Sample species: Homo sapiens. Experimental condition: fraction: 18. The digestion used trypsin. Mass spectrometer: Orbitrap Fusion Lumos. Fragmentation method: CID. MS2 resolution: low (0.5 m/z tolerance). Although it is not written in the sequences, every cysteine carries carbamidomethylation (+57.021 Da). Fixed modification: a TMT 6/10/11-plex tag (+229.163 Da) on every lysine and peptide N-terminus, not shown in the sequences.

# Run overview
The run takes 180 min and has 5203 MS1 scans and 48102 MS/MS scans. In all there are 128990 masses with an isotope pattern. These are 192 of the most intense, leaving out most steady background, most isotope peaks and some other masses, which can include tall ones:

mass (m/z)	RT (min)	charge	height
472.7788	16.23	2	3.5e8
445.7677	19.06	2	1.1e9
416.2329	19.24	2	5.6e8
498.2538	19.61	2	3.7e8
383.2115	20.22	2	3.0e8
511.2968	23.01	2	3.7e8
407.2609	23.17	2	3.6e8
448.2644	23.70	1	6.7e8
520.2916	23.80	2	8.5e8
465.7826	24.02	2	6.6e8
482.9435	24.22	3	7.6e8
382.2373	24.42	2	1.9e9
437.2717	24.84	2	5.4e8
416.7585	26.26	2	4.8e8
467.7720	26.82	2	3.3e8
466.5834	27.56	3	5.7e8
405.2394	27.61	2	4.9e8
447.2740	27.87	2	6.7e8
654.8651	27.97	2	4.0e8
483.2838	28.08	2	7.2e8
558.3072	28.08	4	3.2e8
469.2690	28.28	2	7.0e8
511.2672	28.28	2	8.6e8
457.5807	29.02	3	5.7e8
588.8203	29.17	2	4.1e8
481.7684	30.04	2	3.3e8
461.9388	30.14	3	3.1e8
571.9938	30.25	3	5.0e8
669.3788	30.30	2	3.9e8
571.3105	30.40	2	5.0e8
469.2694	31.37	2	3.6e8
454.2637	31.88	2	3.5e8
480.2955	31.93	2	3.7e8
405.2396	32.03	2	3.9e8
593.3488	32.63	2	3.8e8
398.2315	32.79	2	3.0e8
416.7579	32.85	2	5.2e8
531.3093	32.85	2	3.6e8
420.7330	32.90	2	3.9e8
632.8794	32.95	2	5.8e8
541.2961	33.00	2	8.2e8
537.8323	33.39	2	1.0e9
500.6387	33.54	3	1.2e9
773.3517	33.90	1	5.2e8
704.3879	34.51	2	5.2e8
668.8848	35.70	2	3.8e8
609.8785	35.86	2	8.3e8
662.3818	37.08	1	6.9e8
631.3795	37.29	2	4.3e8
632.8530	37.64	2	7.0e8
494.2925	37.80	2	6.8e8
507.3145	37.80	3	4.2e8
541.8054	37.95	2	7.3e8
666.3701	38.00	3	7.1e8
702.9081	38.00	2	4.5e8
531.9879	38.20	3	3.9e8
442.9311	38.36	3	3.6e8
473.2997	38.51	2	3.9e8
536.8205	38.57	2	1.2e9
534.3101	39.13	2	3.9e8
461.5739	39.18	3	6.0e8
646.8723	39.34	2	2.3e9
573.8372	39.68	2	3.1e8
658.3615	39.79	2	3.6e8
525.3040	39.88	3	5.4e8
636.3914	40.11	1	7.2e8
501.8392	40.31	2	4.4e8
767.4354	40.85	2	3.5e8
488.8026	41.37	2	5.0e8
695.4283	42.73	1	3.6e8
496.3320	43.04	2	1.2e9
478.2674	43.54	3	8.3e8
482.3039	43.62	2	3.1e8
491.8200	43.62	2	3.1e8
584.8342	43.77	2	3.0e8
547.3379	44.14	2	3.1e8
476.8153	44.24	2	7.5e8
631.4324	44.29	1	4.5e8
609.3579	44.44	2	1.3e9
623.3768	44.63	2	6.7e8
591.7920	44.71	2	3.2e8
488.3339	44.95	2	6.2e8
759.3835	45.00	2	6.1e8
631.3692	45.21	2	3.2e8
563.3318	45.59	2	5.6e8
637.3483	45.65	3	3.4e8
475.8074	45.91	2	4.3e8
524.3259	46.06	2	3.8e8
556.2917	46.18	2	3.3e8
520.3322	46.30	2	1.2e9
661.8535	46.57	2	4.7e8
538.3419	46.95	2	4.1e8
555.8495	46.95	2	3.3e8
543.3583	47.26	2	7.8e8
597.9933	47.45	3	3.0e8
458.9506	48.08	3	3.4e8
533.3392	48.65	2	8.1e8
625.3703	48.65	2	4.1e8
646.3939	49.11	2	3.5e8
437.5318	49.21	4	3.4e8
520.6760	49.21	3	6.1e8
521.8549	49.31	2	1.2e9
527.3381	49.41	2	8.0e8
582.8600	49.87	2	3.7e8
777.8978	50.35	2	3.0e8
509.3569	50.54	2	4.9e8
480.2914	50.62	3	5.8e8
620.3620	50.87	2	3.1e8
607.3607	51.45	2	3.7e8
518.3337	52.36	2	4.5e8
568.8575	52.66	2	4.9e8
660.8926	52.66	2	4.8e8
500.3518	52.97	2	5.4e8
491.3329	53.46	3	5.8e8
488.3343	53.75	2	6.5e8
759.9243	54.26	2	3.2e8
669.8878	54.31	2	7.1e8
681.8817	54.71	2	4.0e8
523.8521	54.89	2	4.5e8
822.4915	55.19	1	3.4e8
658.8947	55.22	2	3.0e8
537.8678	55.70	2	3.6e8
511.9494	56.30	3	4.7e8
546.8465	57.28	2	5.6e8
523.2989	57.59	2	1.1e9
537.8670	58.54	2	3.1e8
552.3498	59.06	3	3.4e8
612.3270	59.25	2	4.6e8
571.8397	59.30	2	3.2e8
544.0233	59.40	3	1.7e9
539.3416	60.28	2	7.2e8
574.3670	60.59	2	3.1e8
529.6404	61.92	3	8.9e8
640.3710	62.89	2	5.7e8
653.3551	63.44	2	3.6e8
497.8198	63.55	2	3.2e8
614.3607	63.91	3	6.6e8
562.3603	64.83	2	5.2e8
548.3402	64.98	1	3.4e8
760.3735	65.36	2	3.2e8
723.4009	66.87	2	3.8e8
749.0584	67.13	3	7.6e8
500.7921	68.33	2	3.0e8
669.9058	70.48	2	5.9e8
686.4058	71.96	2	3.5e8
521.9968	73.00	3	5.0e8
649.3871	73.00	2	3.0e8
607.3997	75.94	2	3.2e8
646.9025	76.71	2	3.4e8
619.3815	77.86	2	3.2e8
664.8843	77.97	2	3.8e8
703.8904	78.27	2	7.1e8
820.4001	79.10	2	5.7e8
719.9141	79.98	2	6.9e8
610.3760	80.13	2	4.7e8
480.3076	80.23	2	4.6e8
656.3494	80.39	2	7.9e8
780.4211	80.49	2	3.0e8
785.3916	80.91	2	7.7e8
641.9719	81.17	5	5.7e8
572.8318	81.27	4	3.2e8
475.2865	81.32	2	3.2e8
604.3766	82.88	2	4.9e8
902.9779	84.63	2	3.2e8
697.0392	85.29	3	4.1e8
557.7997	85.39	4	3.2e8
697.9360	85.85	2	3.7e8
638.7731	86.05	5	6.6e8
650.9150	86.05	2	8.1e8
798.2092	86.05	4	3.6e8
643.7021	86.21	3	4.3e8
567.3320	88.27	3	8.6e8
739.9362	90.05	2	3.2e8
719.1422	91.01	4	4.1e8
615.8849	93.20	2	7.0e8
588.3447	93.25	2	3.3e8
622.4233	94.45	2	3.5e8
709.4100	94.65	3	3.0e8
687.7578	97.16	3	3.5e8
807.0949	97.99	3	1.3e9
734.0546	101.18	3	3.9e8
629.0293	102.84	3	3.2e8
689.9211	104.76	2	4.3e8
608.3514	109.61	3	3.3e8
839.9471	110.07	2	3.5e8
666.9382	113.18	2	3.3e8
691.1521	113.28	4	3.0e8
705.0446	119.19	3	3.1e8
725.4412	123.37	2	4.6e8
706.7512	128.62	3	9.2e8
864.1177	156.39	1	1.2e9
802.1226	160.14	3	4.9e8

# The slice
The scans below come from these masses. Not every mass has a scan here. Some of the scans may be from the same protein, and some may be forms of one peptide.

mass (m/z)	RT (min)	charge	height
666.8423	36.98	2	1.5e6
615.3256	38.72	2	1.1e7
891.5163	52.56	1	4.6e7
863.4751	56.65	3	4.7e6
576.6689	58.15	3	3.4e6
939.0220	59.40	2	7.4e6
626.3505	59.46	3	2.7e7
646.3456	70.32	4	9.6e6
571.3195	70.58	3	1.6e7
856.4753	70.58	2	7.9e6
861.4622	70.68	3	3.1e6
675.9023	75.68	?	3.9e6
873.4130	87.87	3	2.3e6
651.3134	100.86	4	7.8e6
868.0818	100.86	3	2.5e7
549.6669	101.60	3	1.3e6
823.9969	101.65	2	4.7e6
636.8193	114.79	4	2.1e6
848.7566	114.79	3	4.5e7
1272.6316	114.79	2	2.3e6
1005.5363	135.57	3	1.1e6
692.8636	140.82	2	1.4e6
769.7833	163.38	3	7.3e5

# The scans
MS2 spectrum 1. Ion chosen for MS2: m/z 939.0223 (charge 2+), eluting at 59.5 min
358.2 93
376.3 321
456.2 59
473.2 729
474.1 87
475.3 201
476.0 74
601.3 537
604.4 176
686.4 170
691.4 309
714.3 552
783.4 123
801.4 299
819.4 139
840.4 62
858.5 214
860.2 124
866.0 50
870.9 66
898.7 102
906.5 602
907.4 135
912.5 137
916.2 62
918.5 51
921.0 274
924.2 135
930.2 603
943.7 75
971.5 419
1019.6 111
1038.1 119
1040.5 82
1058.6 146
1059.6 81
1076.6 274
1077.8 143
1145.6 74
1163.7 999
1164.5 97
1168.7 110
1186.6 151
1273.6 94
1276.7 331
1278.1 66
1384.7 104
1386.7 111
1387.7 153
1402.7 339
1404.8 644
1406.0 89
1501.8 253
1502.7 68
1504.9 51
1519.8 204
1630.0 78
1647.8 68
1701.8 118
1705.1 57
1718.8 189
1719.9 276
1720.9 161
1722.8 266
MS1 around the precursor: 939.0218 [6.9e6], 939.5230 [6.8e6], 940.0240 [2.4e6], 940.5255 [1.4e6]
Proposed peptide: QDQISGLSQSEVK (high)
Source protein: Protein SCAF11 (SCAF11, Q99590)
Fragment ions: 358.2 b1, 376.3 y1, 456.2 b2-NH3, 473.2 b2, 474.1 b2 13C, 475.3 y2, 601.3 b3, 604.4 y3, 686.4 a4, 691.4 y4, 714.3 b4, 783.4 b5-H2O, 801.4 b5, 819.4 y5, 840.4 b6-H2O, 858.5 b6, 906.5 y6, 907.4 y6 13C, 930.2 prec-H2O++, 943.7 a7, 971.5 b7, 1019.6 y7, 1040.5 b8-H2O, 1058.6 b8 or y8-H2O, 1076.6 y8, 1077.8 y8 13C, 1145.6 y9-H2O, 1163.7 y9, 1164.5 y9 13C, 1168.7 b9-H2O, 1186.6 b9, 1273.6 b10, 1276.7 y10, 1384.7 b11-H2O, 1386.7 y11-H2O, 1387.7 y11-NH3, 1402.7 b11, 1404.8 y11, 1501.8 b12, 1519.8 y12

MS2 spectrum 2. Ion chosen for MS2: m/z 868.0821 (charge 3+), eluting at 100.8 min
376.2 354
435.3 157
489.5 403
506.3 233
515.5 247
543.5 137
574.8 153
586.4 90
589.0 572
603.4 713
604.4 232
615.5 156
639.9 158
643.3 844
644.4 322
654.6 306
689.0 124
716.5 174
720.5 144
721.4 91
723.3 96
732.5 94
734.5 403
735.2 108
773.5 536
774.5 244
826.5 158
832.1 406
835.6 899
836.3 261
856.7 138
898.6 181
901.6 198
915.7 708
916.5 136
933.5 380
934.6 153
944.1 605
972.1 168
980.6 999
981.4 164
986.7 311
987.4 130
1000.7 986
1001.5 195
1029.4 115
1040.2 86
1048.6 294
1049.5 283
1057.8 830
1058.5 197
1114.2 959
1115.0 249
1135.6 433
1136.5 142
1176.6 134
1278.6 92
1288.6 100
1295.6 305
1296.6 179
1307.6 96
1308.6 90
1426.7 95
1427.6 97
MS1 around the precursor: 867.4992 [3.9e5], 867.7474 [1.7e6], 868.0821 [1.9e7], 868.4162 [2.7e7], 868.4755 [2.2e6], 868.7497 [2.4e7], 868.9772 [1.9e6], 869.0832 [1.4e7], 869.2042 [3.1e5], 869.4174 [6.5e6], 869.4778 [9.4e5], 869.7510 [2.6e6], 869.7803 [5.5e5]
Proposed peptide: LYHPECFMCSDCGLNLK (high)
Source protein: PDZ and LIM domain protein 4 (PDLIM4, P50479)
Fragment ions: 376.2 y1, 435.3 b5++, 489.5 y2, 506.3 b2, 515.5 b6++, 589.0 b7++, 603.4 y3, 604.4 y3 13C, 615.5 a3, 643.3 b3, 644.4 b3 13C, 654.6 b8++, 716.5 y4, 734.5 b9++, 773.5 y5, 774.5 y5 13C, 826.5 b11-H2O++, 835.6 b11++, 915.7 b12++, 933.5 y6, 934.6 y6 13C, 944.1 b13++, 980.6 y14++, 1000.7 b14++, 1029.4 b6, 1048.6 y7, 1057.8 b15++, 1114.2 b16++, 1135.6 y8, 1136.5 y8 13C, 1176.6 b7, 1278.6 y9-NH3, 1295.6 y9, 1296.6 y9 13C, 1307.6 b8, 1308.6 b8 13C, 1426.7 y10, 1427.6 y10 13C

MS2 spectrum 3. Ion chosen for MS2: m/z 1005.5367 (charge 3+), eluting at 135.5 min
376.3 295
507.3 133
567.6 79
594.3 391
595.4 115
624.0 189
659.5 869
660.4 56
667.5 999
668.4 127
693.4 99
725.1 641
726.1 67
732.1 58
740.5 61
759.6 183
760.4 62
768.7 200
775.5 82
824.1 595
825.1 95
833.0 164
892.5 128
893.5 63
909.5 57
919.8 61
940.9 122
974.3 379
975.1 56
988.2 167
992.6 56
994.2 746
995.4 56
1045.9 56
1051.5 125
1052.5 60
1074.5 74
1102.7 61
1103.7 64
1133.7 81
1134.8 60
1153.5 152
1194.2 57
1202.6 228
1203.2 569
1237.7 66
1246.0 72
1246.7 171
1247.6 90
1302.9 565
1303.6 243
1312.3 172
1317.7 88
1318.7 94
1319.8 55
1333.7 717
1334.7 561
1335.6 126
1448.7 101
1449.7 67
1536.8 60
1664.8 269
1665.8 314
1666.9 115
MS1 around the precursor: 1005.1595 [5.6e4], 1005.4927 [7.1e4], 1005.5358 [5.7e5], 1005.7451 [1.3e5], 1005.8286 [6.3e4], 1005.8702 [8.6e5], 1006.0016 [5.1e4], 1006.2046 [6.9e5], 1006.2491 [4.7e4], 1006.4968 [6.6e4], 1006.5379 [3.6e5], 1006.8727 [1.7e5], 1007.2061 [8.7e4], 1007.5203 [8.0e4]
Proposed peptide: LEFEETEEPDFTALCQKLK (low)
Source protein: Retinoblastoma-associated protein (RB1, P06400), if the peptide is right
Fragment ions: 376.3 y1, 667.5 b9++, 725.1 b10++, 940.9 b14++, 1318.7 y7, 1319.8 y7 13C, 1333.7 b9, 1334.7 b9 13C, 1448.7 b10, 1449.7 b10 13C

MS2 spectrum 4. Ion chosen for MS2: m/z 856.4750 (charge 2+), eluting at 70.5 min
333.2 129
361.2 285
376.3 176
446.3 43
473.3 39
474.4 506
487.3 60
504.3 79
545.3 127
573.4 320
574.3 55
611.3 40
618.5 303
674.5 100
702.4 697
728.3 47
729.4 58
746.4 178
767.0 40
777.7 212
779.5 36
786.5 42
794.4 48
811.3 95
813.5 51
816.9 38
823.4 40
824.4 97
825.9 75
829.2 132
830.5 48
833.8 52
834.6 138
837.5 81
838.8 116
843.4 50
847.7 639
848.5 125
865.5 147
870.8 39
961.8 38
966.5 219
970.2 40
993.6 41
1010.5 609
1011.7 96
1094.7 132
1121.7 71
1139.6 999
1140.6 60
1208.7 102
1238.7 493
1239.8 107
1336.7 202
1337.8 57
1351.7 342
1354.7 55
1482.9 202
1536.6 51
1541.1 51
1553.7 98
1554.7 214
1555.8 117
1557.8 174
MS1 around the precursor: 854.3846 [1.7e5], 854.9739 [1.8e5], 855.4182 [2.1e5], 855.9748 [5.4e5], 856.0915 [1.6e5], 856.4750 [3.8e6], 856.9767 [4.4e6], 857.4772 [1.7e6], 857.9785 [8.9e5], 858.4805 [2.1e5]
Proposed peptide: MLVEYTQNQK (high)
Source protein: Regulation of nuclear pre-mRNA domain-containing protein 1B (RPRD1B, Q9NQG5)
Fragment ions: 333.2 a1, 361.2 b1, 376.3 y1, 446.3 a2, 474.4 b2, 487.3 y2-NH3, 504.3 y2, 545.3 a3, 573.4 b3, 574.3 b3 13C, 618.5 y3, 674.5 a4, 702.4 b4, 729.4 y4-NH3, 746.4 y4, 830.5 y5-NH3, 837.5 a5, 865.5 b5, 966.5 b6, 993.6 y6-NH3, 1010.5 y6, 1011.7 y6 13C, 1094.7 b7, 1121.7 y7-H2O, 1139.6 y7, 1140.6 y7 13C, 1208.7 b8, 1238.7 y8, 1239.8 y8 13C, 1336.7 b9, 1337.8 b9 13C, 1351.7 y9

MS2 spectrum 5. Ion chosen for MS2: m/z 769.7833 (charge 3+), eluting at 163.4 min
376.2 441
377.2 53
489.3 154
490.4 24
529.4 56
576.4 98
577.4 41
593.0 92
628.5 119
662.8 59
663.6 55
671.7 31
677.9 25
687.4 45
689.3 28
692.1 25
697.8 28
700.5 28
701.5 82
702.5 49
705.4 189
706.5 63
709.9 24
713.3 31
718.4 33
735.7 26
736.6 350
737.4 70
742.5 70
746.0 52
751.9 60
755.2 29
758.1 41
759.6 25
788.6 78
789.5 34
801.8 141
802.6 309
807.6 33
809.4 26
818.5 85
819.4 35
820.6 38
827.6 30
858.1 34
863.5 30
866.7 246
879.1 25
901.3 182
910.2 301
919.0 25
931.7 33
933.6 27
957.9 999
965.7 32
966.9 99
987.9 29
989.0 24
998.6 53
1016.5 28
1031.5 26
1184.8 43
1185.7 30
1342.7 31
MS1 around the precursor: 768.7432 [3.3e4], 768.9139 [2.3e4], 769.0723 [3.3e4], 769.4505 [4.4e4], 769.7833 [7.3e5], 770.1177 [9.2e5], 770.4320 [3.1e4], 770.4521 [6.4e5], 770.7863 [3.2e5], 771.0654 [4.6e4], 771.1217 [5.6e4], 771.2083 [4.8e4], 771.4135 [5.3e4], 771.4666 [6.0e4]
Proposed peptide: SLVTASPLWASFLESLK (high)
Source protein: Protein ecdysoneless homolog (ECD, O95905)
Fragment ions: 376.2 y1, 377.2 y1 13C, 489.3 y2, 490.4 y2 13C, 529.4 b3, 576.4 y3, 577.4 y3 13C, 593.0 b9++, 628.5 b10++, 687.4 y4-H2O, 701.5 b5, 702.5 b5 13C, 705.4 y4, 706.5 y4 13C, 736.6 b12-H2O++, 801.8 b13++, 818.5 y5, 819.4 y5 13C, 866.7 b14++, 901.3 b15-H2O++, 910.2 b15++, 957.9 b16-H2O++, 965.7 y6, 966.9 b16++, 998.6 b8, 1184.8 b9, 1185.7 b9 13C, 1342.7 b11

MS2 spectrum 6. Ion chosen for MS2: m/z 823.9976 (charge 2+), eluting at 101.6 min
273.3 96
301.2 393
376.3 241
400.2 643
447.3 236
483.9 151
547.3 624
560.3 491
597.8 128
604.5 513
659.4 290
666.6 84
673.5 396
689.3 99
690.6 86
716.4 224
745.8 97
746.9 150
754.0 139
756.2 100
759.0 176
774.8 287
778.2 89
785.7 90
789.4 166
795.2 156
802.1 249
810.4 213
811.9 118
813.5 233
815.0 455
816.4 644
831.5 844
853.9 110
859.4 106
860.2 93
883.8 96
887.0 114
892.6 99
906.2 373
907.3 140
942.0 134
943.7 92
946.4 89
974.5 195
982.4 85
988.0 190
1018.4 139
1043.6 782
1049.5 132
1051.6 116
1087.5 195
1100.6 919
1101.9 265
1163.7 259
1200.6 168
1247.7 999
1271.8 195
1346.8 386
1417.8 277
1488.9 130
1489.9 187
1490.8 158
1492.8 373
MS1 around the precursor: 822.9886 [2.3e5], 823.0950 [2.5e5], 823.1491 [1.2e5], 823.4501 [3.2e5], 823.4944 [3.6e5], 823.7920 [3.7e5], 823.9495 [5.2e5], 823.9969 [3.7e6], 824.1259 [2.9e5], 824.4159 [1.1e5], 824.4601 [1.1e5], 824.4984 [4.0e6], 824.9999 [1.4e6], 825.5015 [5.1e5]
Proposed peptide: AVFGPDGTLLAK (high)
Source protein: Omega-amidase NIT2 (NIT2, Q9NQR4)
Fragment ions: 273.3 a1, 301.2 b1, 376.3 y1, 400.2 b2, 447.3 y2, 547.3 b3, 560.3 y3, 604.5 b4, 673.5 y4, 813.5 y6-H2O, 815.0 prec-H2O++, 816.4 b6, 831.5 y6, 974.5 b8, 1043.6 y8, 1087.5 b9, 1100.6 y9, 1200.6 b10, 1247.7 y10, 1271.8 b11, 1346.8 y11

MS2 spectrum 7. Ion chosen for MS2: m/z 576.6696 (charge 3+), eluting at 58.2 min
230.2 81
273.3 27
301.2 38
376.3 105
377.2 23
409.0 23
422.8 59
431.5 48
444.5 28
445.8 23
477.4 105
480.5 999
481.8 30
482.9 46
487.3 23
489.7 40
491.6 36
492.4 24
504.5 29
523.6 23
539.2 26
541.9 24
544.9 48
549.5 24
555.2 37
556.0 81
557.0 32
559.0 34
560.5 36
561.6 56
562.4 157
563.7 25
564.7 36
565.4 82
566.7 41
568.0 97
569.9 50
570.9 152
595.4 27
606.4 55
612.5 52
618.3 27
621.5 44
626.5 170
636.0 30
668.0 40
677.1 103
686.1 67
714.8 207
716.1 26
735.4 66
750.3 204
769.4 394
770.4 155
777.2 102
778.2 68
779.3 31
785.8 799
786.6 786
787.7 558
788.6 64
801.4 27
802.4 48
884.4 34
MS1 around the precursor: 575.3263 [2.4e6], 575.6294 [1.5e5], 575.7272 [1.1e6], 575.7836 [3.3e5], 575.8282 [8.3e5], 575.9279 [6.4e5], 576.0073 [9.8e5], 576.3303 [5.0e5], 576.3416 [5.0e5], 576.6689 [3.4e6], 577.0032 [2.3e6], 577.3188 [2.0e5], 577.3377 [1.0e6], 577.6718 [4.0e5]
Proposed peptide: AWKDYETK (high)
Source protein: Arf-GAP with SH3 domain, ANK repeat and PH domain-containing protein 1 (ASAP1, Q9ULH1) (or a close relative)
Fragment ions: 273.3 a1, 301.2 b1, 376.3 y1, 377.2 y1 13C, 477.4 y2, 480.5 b4++, 487.3 b2, 570.9 prec-H2O+++, 606.4 y3, 621.5 y6++, 626.5 b6++, 677.1 b7++, 714.8 y7++, 769.4 y4, 770.4 y4 13C, 884.4 y5

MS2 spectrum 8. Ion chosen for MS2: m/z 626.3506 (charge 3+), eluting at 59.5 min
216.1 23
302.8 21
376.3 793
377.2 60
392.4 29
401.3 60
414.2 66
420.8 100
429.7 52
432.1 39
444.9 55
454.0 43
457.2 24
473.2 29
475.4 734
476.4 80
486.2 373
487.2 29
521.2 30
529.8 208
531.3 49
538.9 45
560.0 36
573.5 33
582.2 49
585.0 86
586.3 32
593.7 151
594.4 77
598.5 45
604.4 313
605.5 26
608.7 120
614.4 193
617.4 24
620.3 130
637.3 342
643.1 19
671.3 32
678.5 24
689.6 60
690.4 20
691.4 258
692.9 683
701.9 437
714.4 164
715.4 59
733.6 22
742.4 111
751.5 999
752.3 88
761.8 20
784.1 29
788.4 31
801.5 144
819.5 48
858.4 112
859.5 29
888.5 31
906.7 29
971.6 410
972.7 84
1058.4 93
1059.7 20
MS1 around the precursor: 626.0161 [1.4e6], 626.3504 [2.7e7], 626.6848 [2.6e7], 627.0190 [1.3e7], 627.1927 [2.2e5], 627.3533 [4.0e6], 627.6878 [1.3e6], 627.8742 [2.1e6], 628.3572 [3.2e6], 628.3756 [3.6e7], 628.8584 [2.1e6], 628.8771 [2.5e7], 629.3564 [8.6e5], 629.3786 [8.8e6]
Same neutral mass as scan 1, in a different charge state and at about the same time. The peaks in common include scan 1's b6, b7, y1, y2, y3, y4, y5 and y6.
Proposed peptide: QDQISGLSQSEVK (high)
Source protein: Protein SCAF11 (SCAF11, Q99590)
Fragment ions: 302.8 y3++, 376.3 y1, 377.2 y1 13C, 420.8 b6-H2O++, 454.0 y6++, 473.2 b2, 475.4 y2, 476.4 y2 13C, 486.2 b7++, 529.8 b8++ or y8-H2O++, 538.9 y8++, 585.0 b9-H2O++, 593.7 b9++, 604.4 y3, 605.5 y3 13C, 637.3 b10++, 691.4 y4, 692.9 b11-H2O++, 701.9 b11++, 714.4 b4, 715.4 b4 13C, 742.4 b12-H2O++, 751.5 b12++, 801.5 b5, 819.5 y5, 858.4 b6, 859.5 b6 13C, 888.5 y6-H2O, 906.7 y6, 971.6 b7, 972.7 b7 13C, 1058.4 b8

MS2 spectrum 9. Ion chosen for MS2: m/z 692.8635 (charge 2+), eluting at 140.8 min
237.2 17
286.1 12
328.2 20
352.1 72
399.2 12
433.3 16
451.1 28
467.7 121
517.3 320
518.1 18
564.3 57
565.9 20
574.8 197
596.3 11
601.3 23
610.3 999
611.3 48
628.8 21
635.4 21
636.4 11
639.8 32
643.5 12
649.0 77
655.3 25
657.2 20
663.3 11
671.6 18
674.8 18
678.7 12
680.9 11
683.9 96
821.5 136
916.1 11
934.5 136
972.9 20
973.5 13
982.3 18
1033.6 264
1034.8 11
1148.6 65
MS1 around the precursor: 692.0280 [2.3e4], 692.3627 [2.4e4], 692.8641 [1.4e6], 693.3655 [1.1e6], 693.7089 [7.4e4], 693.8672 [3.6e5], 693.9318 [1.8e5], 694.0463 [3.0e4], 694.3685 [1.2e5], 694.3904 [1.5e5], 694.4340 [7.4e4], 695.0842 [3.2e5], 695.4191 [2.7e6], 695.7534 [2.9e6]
Proposed peptide: EFESVLVDAF (high)
Source protein: Regulation of nuclear pre-mRNA domain-containing protein 1B (RPRD1B, Q9NQG5)
Fragment ions: 352.1 y3, 451.1 y4, 564.3 y5, 635.4 b3, 636.4 b3 13C, 683.9 prec-H2O++, 821.5 b5, 934.5 b6, 1033.6 b7, 1034.8 b7 13C, 1148.6 b8

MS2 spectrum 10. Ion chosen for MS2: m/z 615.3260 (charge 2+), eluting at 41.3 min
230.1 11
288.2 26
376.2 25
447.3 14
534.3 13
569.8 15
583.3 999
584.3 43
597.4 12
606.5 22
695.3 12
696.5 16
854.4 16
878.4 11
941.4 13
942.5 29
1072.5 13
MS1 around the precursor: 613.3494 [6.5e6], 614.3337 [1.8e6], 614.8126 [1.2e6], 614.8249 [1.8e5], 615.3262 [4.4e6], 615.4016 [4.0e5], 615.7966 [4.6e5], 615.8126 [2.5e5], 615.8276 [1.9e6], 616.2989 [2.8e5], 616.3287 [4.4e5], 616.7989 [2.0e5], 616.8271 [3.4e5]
Proposed peptide: no confident match

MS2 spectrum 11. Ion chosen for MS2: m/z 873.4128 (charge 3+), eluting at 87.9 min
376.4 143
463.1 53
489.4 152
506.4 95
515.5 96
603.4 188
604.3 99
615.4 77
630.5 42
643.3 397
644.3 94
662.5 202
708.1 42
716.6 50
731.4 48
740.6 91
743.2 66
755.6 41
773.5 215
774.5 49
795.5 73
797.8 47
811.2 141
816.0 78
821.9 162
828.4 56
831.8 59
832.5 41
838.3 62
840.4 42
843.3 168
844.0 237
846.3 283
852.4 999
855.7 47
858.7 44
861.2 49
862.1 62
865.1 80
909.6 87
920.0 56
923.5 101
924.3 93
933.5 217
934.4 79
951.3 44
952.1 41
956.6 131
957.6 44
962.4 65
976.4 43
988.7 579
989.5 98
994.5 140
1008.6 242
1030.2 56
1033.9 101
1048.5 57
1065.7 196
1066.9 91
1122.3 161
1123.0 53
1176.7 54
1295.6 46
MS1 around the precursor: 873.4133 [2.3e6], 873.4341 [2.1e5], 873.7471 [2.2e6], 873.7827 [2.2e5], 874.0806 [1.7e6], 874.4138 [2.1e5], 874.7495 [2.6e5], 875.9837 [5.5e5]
Against scan 2, this peptide measures about 15.99 Da heavier. The peaks in common include that scan's b6++, y1, y2, y3, y4, y5, y6 and y9. Shifted by that mass, divided by the ion's charge: that scan's b8++ to 662.5, b11++ to 843.3, b12++ to 923.5, b14++ to 1008.6, b15++ to 1065.7.
Proposed peptide: LYHPECFM[Oxidation]CSDCGLNLK (high)
Source protein: PDZ and LIM domain protein 4 (PDLIM4, P50479)
Fragment ions: 376.4 y1, 489.4 y2, 506.4 b2 or b6-H2O++, 515.5 b6++, 603.4 y3, 604.3 y3 13C, 615.4 a3, 643.3 b3, 644.3 b3 13C, 662.5 b8++, 716.6 y4, 740.6 b4, 773.5 y5, 774.5 y5 13C, 795.5 y11++, 843.3 b11++, 923.5 b12++, 933.5 y6, 934.4 y6 13C, 988.7 y14++, 1008.6 b14++, 1065.7 b15++, 1122.3 b16++, 1295.6 y9

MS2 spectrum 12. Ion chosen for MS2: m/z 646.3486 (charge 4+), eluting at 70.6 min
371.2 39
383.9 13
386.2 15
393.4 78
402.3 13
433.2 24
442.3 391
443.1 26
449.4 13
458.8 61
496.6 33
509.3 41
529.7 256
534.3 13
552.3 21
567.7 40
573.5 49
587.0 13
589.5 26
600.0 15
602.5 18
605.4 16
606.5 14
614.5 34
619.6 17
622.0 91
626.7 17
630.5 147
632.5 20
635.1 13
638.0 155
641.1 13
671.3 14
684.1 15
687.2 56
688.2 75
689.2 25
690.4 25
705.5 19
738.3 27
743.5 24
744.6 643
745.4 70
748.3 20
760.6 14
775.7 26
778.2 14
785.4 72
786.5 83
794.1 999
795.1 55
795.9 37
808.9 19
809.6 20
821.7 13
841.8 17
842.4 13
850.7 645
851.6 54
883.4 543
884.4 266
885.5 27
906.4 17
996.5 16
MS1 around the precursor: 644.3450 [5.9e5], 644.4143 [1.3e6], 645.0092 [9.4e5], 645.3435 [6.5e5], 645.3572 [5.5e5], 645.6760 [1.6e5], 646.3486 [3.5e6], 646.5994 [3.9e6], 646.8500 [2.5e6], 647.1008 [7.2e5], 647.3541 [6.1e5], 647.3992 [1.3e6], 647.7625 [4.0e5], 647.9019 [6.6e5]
Proposed peptide: KSNLDEEVNVIPPHT[Phospho]PVR (fairly high)
Source protein: Retinoblastoma-associated protein (RB1, P06400)
Fragment ions: 371.2 y3, 442.3 y7++, 552.3 y4, 573.5 b6++, 622.0 prec-H3PO4++++, 638.0 b7++, 744.6 b9++, 786.5 y6, 794.1 b10++, 850.7 b11++, 883.4 y7, 884.4 y7 13C

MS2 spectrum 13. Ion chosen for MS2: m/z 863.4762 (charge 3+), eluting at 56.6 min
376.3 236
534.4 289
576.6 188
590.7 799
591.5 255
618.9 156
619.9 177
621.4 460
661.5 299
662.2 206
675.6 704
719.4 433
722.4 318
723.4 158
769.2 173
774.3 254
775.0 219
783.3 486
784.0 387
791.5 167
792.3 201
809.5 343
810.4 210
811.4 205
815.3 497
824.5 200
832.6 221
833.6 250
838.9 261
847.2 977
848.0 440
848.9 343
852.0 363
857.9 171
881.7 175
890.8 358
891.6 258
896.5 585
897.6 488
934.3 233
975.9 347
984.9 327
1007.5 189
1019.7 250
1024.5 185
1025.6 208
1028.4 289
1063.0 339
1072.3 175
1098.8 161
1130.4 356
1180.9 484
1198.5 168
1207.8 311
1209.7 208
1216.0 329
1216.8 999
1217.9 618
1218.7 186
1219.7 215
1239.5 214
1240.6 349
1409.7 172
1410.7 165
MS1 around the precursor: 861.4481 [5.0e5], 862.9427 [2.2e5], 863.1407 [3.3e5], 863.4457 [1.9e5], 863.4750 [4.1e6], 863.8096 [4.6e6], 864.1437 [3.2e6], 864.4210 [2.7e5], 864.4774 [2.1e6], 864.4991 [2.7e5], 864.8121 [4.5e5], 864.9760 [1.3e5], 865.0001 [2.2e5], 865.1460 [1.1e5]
Proposed peptide: TTNKFEGLSQQSSTSSAK (high)
Source protein: Arf-GAP with SH3 domain, ANK repeat and PH domain-containing protein 1 (ASAP1, Q9ULH1)
Fragment ions: 376.3 y1, 534.4 y3, 590.7 b6++, 618.9 b7++, 621.4 y4, 675.6 b8++, 722.4 y5, 723.4 y5 13C, 783.3 b10++, 791.5 y6-H2O, 809.5 y6, 810.4 y6 13C, 847.2 b11++, 857.9 prec-H2O+++, 881.7 b12-H2O++, 890.8 b12++, 896.5 y7, 934.3 b13++, 984.9 b14++, 1007.5 y8-NH3, 1024.5 y8, 1028.4 b15++, 1219.7 b7-NH3, 1239.5 y10, 1409.7 y12, 1410.7 y12 13C

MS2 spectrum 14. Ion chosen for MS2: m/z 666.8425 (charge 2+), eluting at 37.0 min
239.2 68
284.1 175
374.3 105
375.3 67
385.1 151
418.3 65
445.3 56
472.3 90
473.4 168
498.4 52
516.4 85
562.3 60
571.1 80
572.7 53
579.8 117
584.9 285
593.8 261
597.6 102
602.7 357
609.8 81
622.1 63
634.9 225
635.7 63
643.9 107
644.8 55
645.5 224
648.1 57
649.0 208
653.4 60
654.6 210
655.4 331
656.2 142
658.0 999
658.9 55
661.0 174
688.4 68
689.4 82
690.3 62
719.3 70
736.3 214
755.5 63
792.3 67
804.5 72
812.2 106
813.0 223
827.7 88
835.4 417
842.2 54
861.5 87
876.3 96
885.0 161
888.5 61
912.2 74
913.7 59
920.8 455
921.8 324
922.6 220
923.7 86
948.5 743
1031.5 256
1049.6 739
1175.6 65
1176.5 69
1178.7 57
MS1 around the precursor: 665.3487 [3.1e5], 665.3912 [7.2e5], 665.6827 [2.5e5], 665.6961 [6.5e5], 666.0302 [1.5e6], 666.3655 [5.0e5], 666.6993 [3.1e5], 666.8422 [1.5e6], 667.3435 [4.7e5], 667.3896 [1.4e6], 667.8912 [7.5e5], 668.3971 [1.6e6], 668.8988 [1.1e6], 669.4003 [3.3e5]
Proposed peptide: GSGSSMVLTHQ (high)
Source protein: Isoform 2 of Glucose-6-phosphate exchanger SLC37A2 (SLC37A2, Q8TED4-2)
Fragment ions: 284.1 y2, 374.3 b2, 385.1 y3, 498.4 y4, 593.8 b10++, 658.0 prec-H2O++, 719.3 b6-NH3, 736.3 b6, 835.4 b7, 948.5 b8, 1031.5 b9-H2O, 1049.6 b9

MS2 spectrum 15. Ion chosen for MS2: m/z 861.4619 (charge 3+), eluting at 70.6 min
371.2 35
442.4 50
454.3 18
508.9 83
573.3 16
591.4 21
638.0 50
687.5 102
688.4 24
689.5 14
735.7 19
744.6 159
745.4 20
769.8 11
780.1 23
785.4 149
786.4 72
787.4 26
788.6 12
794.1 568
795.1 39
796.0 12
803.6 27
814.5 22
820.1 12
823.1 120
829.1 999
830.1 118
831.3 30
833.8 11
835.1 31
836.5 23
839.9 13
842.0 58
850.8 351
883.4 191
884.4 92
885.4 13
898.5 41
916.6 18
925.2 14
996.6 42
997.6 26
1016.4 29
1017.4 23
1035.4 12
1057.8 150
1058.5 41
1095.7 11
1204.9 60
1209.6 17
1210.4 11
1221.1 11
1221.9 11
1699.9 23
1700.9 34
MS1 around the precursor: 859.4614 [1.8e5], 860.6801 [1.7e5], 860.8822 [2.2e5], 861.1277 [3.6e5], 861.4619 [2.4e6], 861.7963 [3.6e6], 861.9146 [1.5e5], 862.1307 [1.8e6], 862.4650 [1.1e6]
Same neutral mass as scan 12, at another charge and at about the same time. Recurring here: scan 12's b7++, b9++, b10++, b11++, y3 and y7.
Proposed peptide: KSNLDEEVNVIPPHT[Phospho]PVR (fairly high)
Source protein: Retinoblastoma-associated protein (RB1, P06400)
Fragment ions: 371.2 y3, 454.3 y4-H3PO4, 508.9 b5++, 591.4 y5-H3PO4, 638.0 b7++, 687.5 b8++, 744.6 b9++, 794.1 b10++, 803.6 b17+++, 829.1 prec-H3PO4+++, 850.8 b11++, 883.4 y7, 884.4 y7 13C, 898.5 y8-H3PO4, 996.6 y8, 1057.8 b15-H3PO4++, 1095.7 y9, 1204.9 b17++, 1209.6 y10, 1210.4 y10 13C, 1699.9 b11

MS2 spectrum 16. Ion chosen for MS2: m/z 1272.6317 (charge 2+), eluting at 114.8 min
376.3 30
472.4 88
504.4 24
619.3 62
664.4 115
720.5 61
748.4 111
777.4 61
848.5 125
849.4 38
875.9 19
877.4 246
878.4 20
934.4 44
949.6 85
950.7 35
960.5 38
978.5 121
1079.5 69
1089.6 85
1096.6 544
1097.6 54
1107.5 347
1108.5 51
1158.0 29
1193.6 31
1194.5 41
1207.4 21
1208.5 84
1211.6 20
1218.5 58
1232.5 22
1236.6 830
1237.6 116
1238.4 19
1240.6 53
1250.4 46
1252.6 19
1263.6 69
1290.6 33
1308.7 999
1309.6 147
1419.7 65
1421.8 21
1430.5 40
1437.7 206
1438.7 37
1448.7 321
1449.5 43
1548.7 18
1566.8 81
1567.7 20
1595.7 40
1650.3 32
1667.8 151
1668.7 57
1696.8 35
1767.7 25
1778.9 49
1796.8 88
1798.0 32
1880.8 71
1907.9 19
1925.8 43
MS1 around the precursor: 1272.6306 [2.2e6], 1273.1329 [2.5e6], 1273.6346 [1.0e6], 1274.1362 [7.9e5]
Proposed peptide: LEFEETEEPDFTALCQK (high)
Source protein: Retinoblastoma-associated protein (RB1, P06400)
Fragment ions: 376.3 y1, 472.4 b2, 504.4 y2, 619.3 b3, 664.4 y3, 720.5 a4, 748.4 b4, 777.4 y4, 848.5 y5, 877.4 b5, 878.4 b5 13C, 949.6 y6, 950.7 y6 13C, 960.5 b6-H2O, 978.5 b6, 1089.6 b7-H2O, 1096.6 y7, 1097.6 y7 13C, 1107.5 b7, 1108.5 b7 13C, 1193.6 y8-H2O, 1208.5 a8, 1211.6 y8, 1218.5 b8-H2O, 1236.6 b8, 1237.6 b8 13C, 1263.6 prec-H2O++, 1290.6 y9-H2O, 1308.7 y9, 1309.6 y9 13C, 1419.7 y10-H2O, 1430.5 b10-H2O, 1437.7 y10, 1438.7 y10 13C, 1448.7 b10, 1449.5 b10 13C, 1548.7 y11-H2O, 1566.8 y11, 1595.7 b11, 1667.8 y12, 1696.8 b12, 1767.7 b13, 1778.9 y13-H2O, 1796.8 y13, 1798.0 y13 13C, 1880.8 b14, 1907.9 y14-H2O, 1925.8 y14

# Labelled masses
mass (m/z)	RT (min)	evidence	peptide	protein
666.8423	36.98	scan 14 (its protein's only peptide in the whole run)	GSGSSMVLTHQ	SLC37A2 (rests on one peptide)
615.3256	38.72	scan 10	not assigned	-
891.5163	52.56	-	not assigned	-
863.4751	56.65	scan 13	TTNKFEGLSQQSSTSSAK	ASAP1
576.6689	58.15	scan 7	AWKDYETK	ASAP1 (or a close relative)
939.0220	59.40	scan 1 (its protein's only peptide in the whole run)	QDQISGLSQSEVK	SCAF11 (rests on one peptide)
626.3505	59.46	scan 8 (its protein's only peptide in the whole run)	QDQISGLSQSEVK	SCAF11 (rests on one peptide)
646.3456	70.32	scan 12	KSNLDEEVNVIPPHT[Phospho]PVR	RB1
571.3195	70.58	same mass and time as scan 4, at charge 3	MLVEYTQNQK	RPRD1B
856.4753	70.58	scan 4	MLVEYTQNQK	RPRD1B
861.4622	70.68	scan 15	KSNLDEEVNVIPPHT[Phospho]PVR	RB1
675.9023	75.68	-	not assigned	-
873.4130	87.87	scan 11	LYHPECFM[Oxidation]CSDCGLNLK	PDLIM4
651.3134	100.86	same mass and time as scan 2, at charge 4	LYHPECFMCSDCGLNLK	PDLIM4
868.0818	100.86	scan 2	LYHPECFMCSDCGLNLK	PDLIM4
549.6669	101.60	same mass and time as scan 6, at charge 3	AVFGPDGTLLAK	NIT2
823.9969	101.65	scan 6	AVFGPDGTLLAK	NIT2
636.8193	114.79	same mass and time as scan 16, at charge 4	LEFEETEEPDFTALCQK	RB1
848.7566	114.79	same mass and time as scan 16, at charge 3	LEFEETEEPDFTALCQK	RB1
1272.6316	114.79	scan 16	LEFEETEEPDFTALCQK	RB1
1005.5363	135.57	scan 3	LEFEETEEPDFTALCQKLK (only a guess)	RB1, if the peptide is right
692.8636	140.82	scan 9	EFESVLVDAF	RPRD1B
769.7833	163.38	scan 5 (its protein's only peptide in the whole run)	SLVTASPLWASFLESLK	ECD (rests on one peptide)

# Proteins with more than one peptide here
- Scans 4 and 9: 2 peptides of Regulation of nuclear pre-mRNA domain-containing protein 1B (RPRD1B, Q9NQG5). These scans cover residues 80-89 and 257-266 of its 326 residues.
- Scans 7 and 13: 2 peptides of Arf-GAP with SH3 domain, ANK repeat and PH domain-containing protein 1 (ASAP1, Q9ULH1). These scans cover residues 169-176 and 869-886 of its 1129 residues. 1 of the peptides could also come from a close relative.
- Scans 12, 15 and 16: 2 peptides of Retinoblastoma-associated protein (RB1, P06400). These scans cover residues 47-63 and 359-376 of its 928 residues. Scan 3 may belong here too.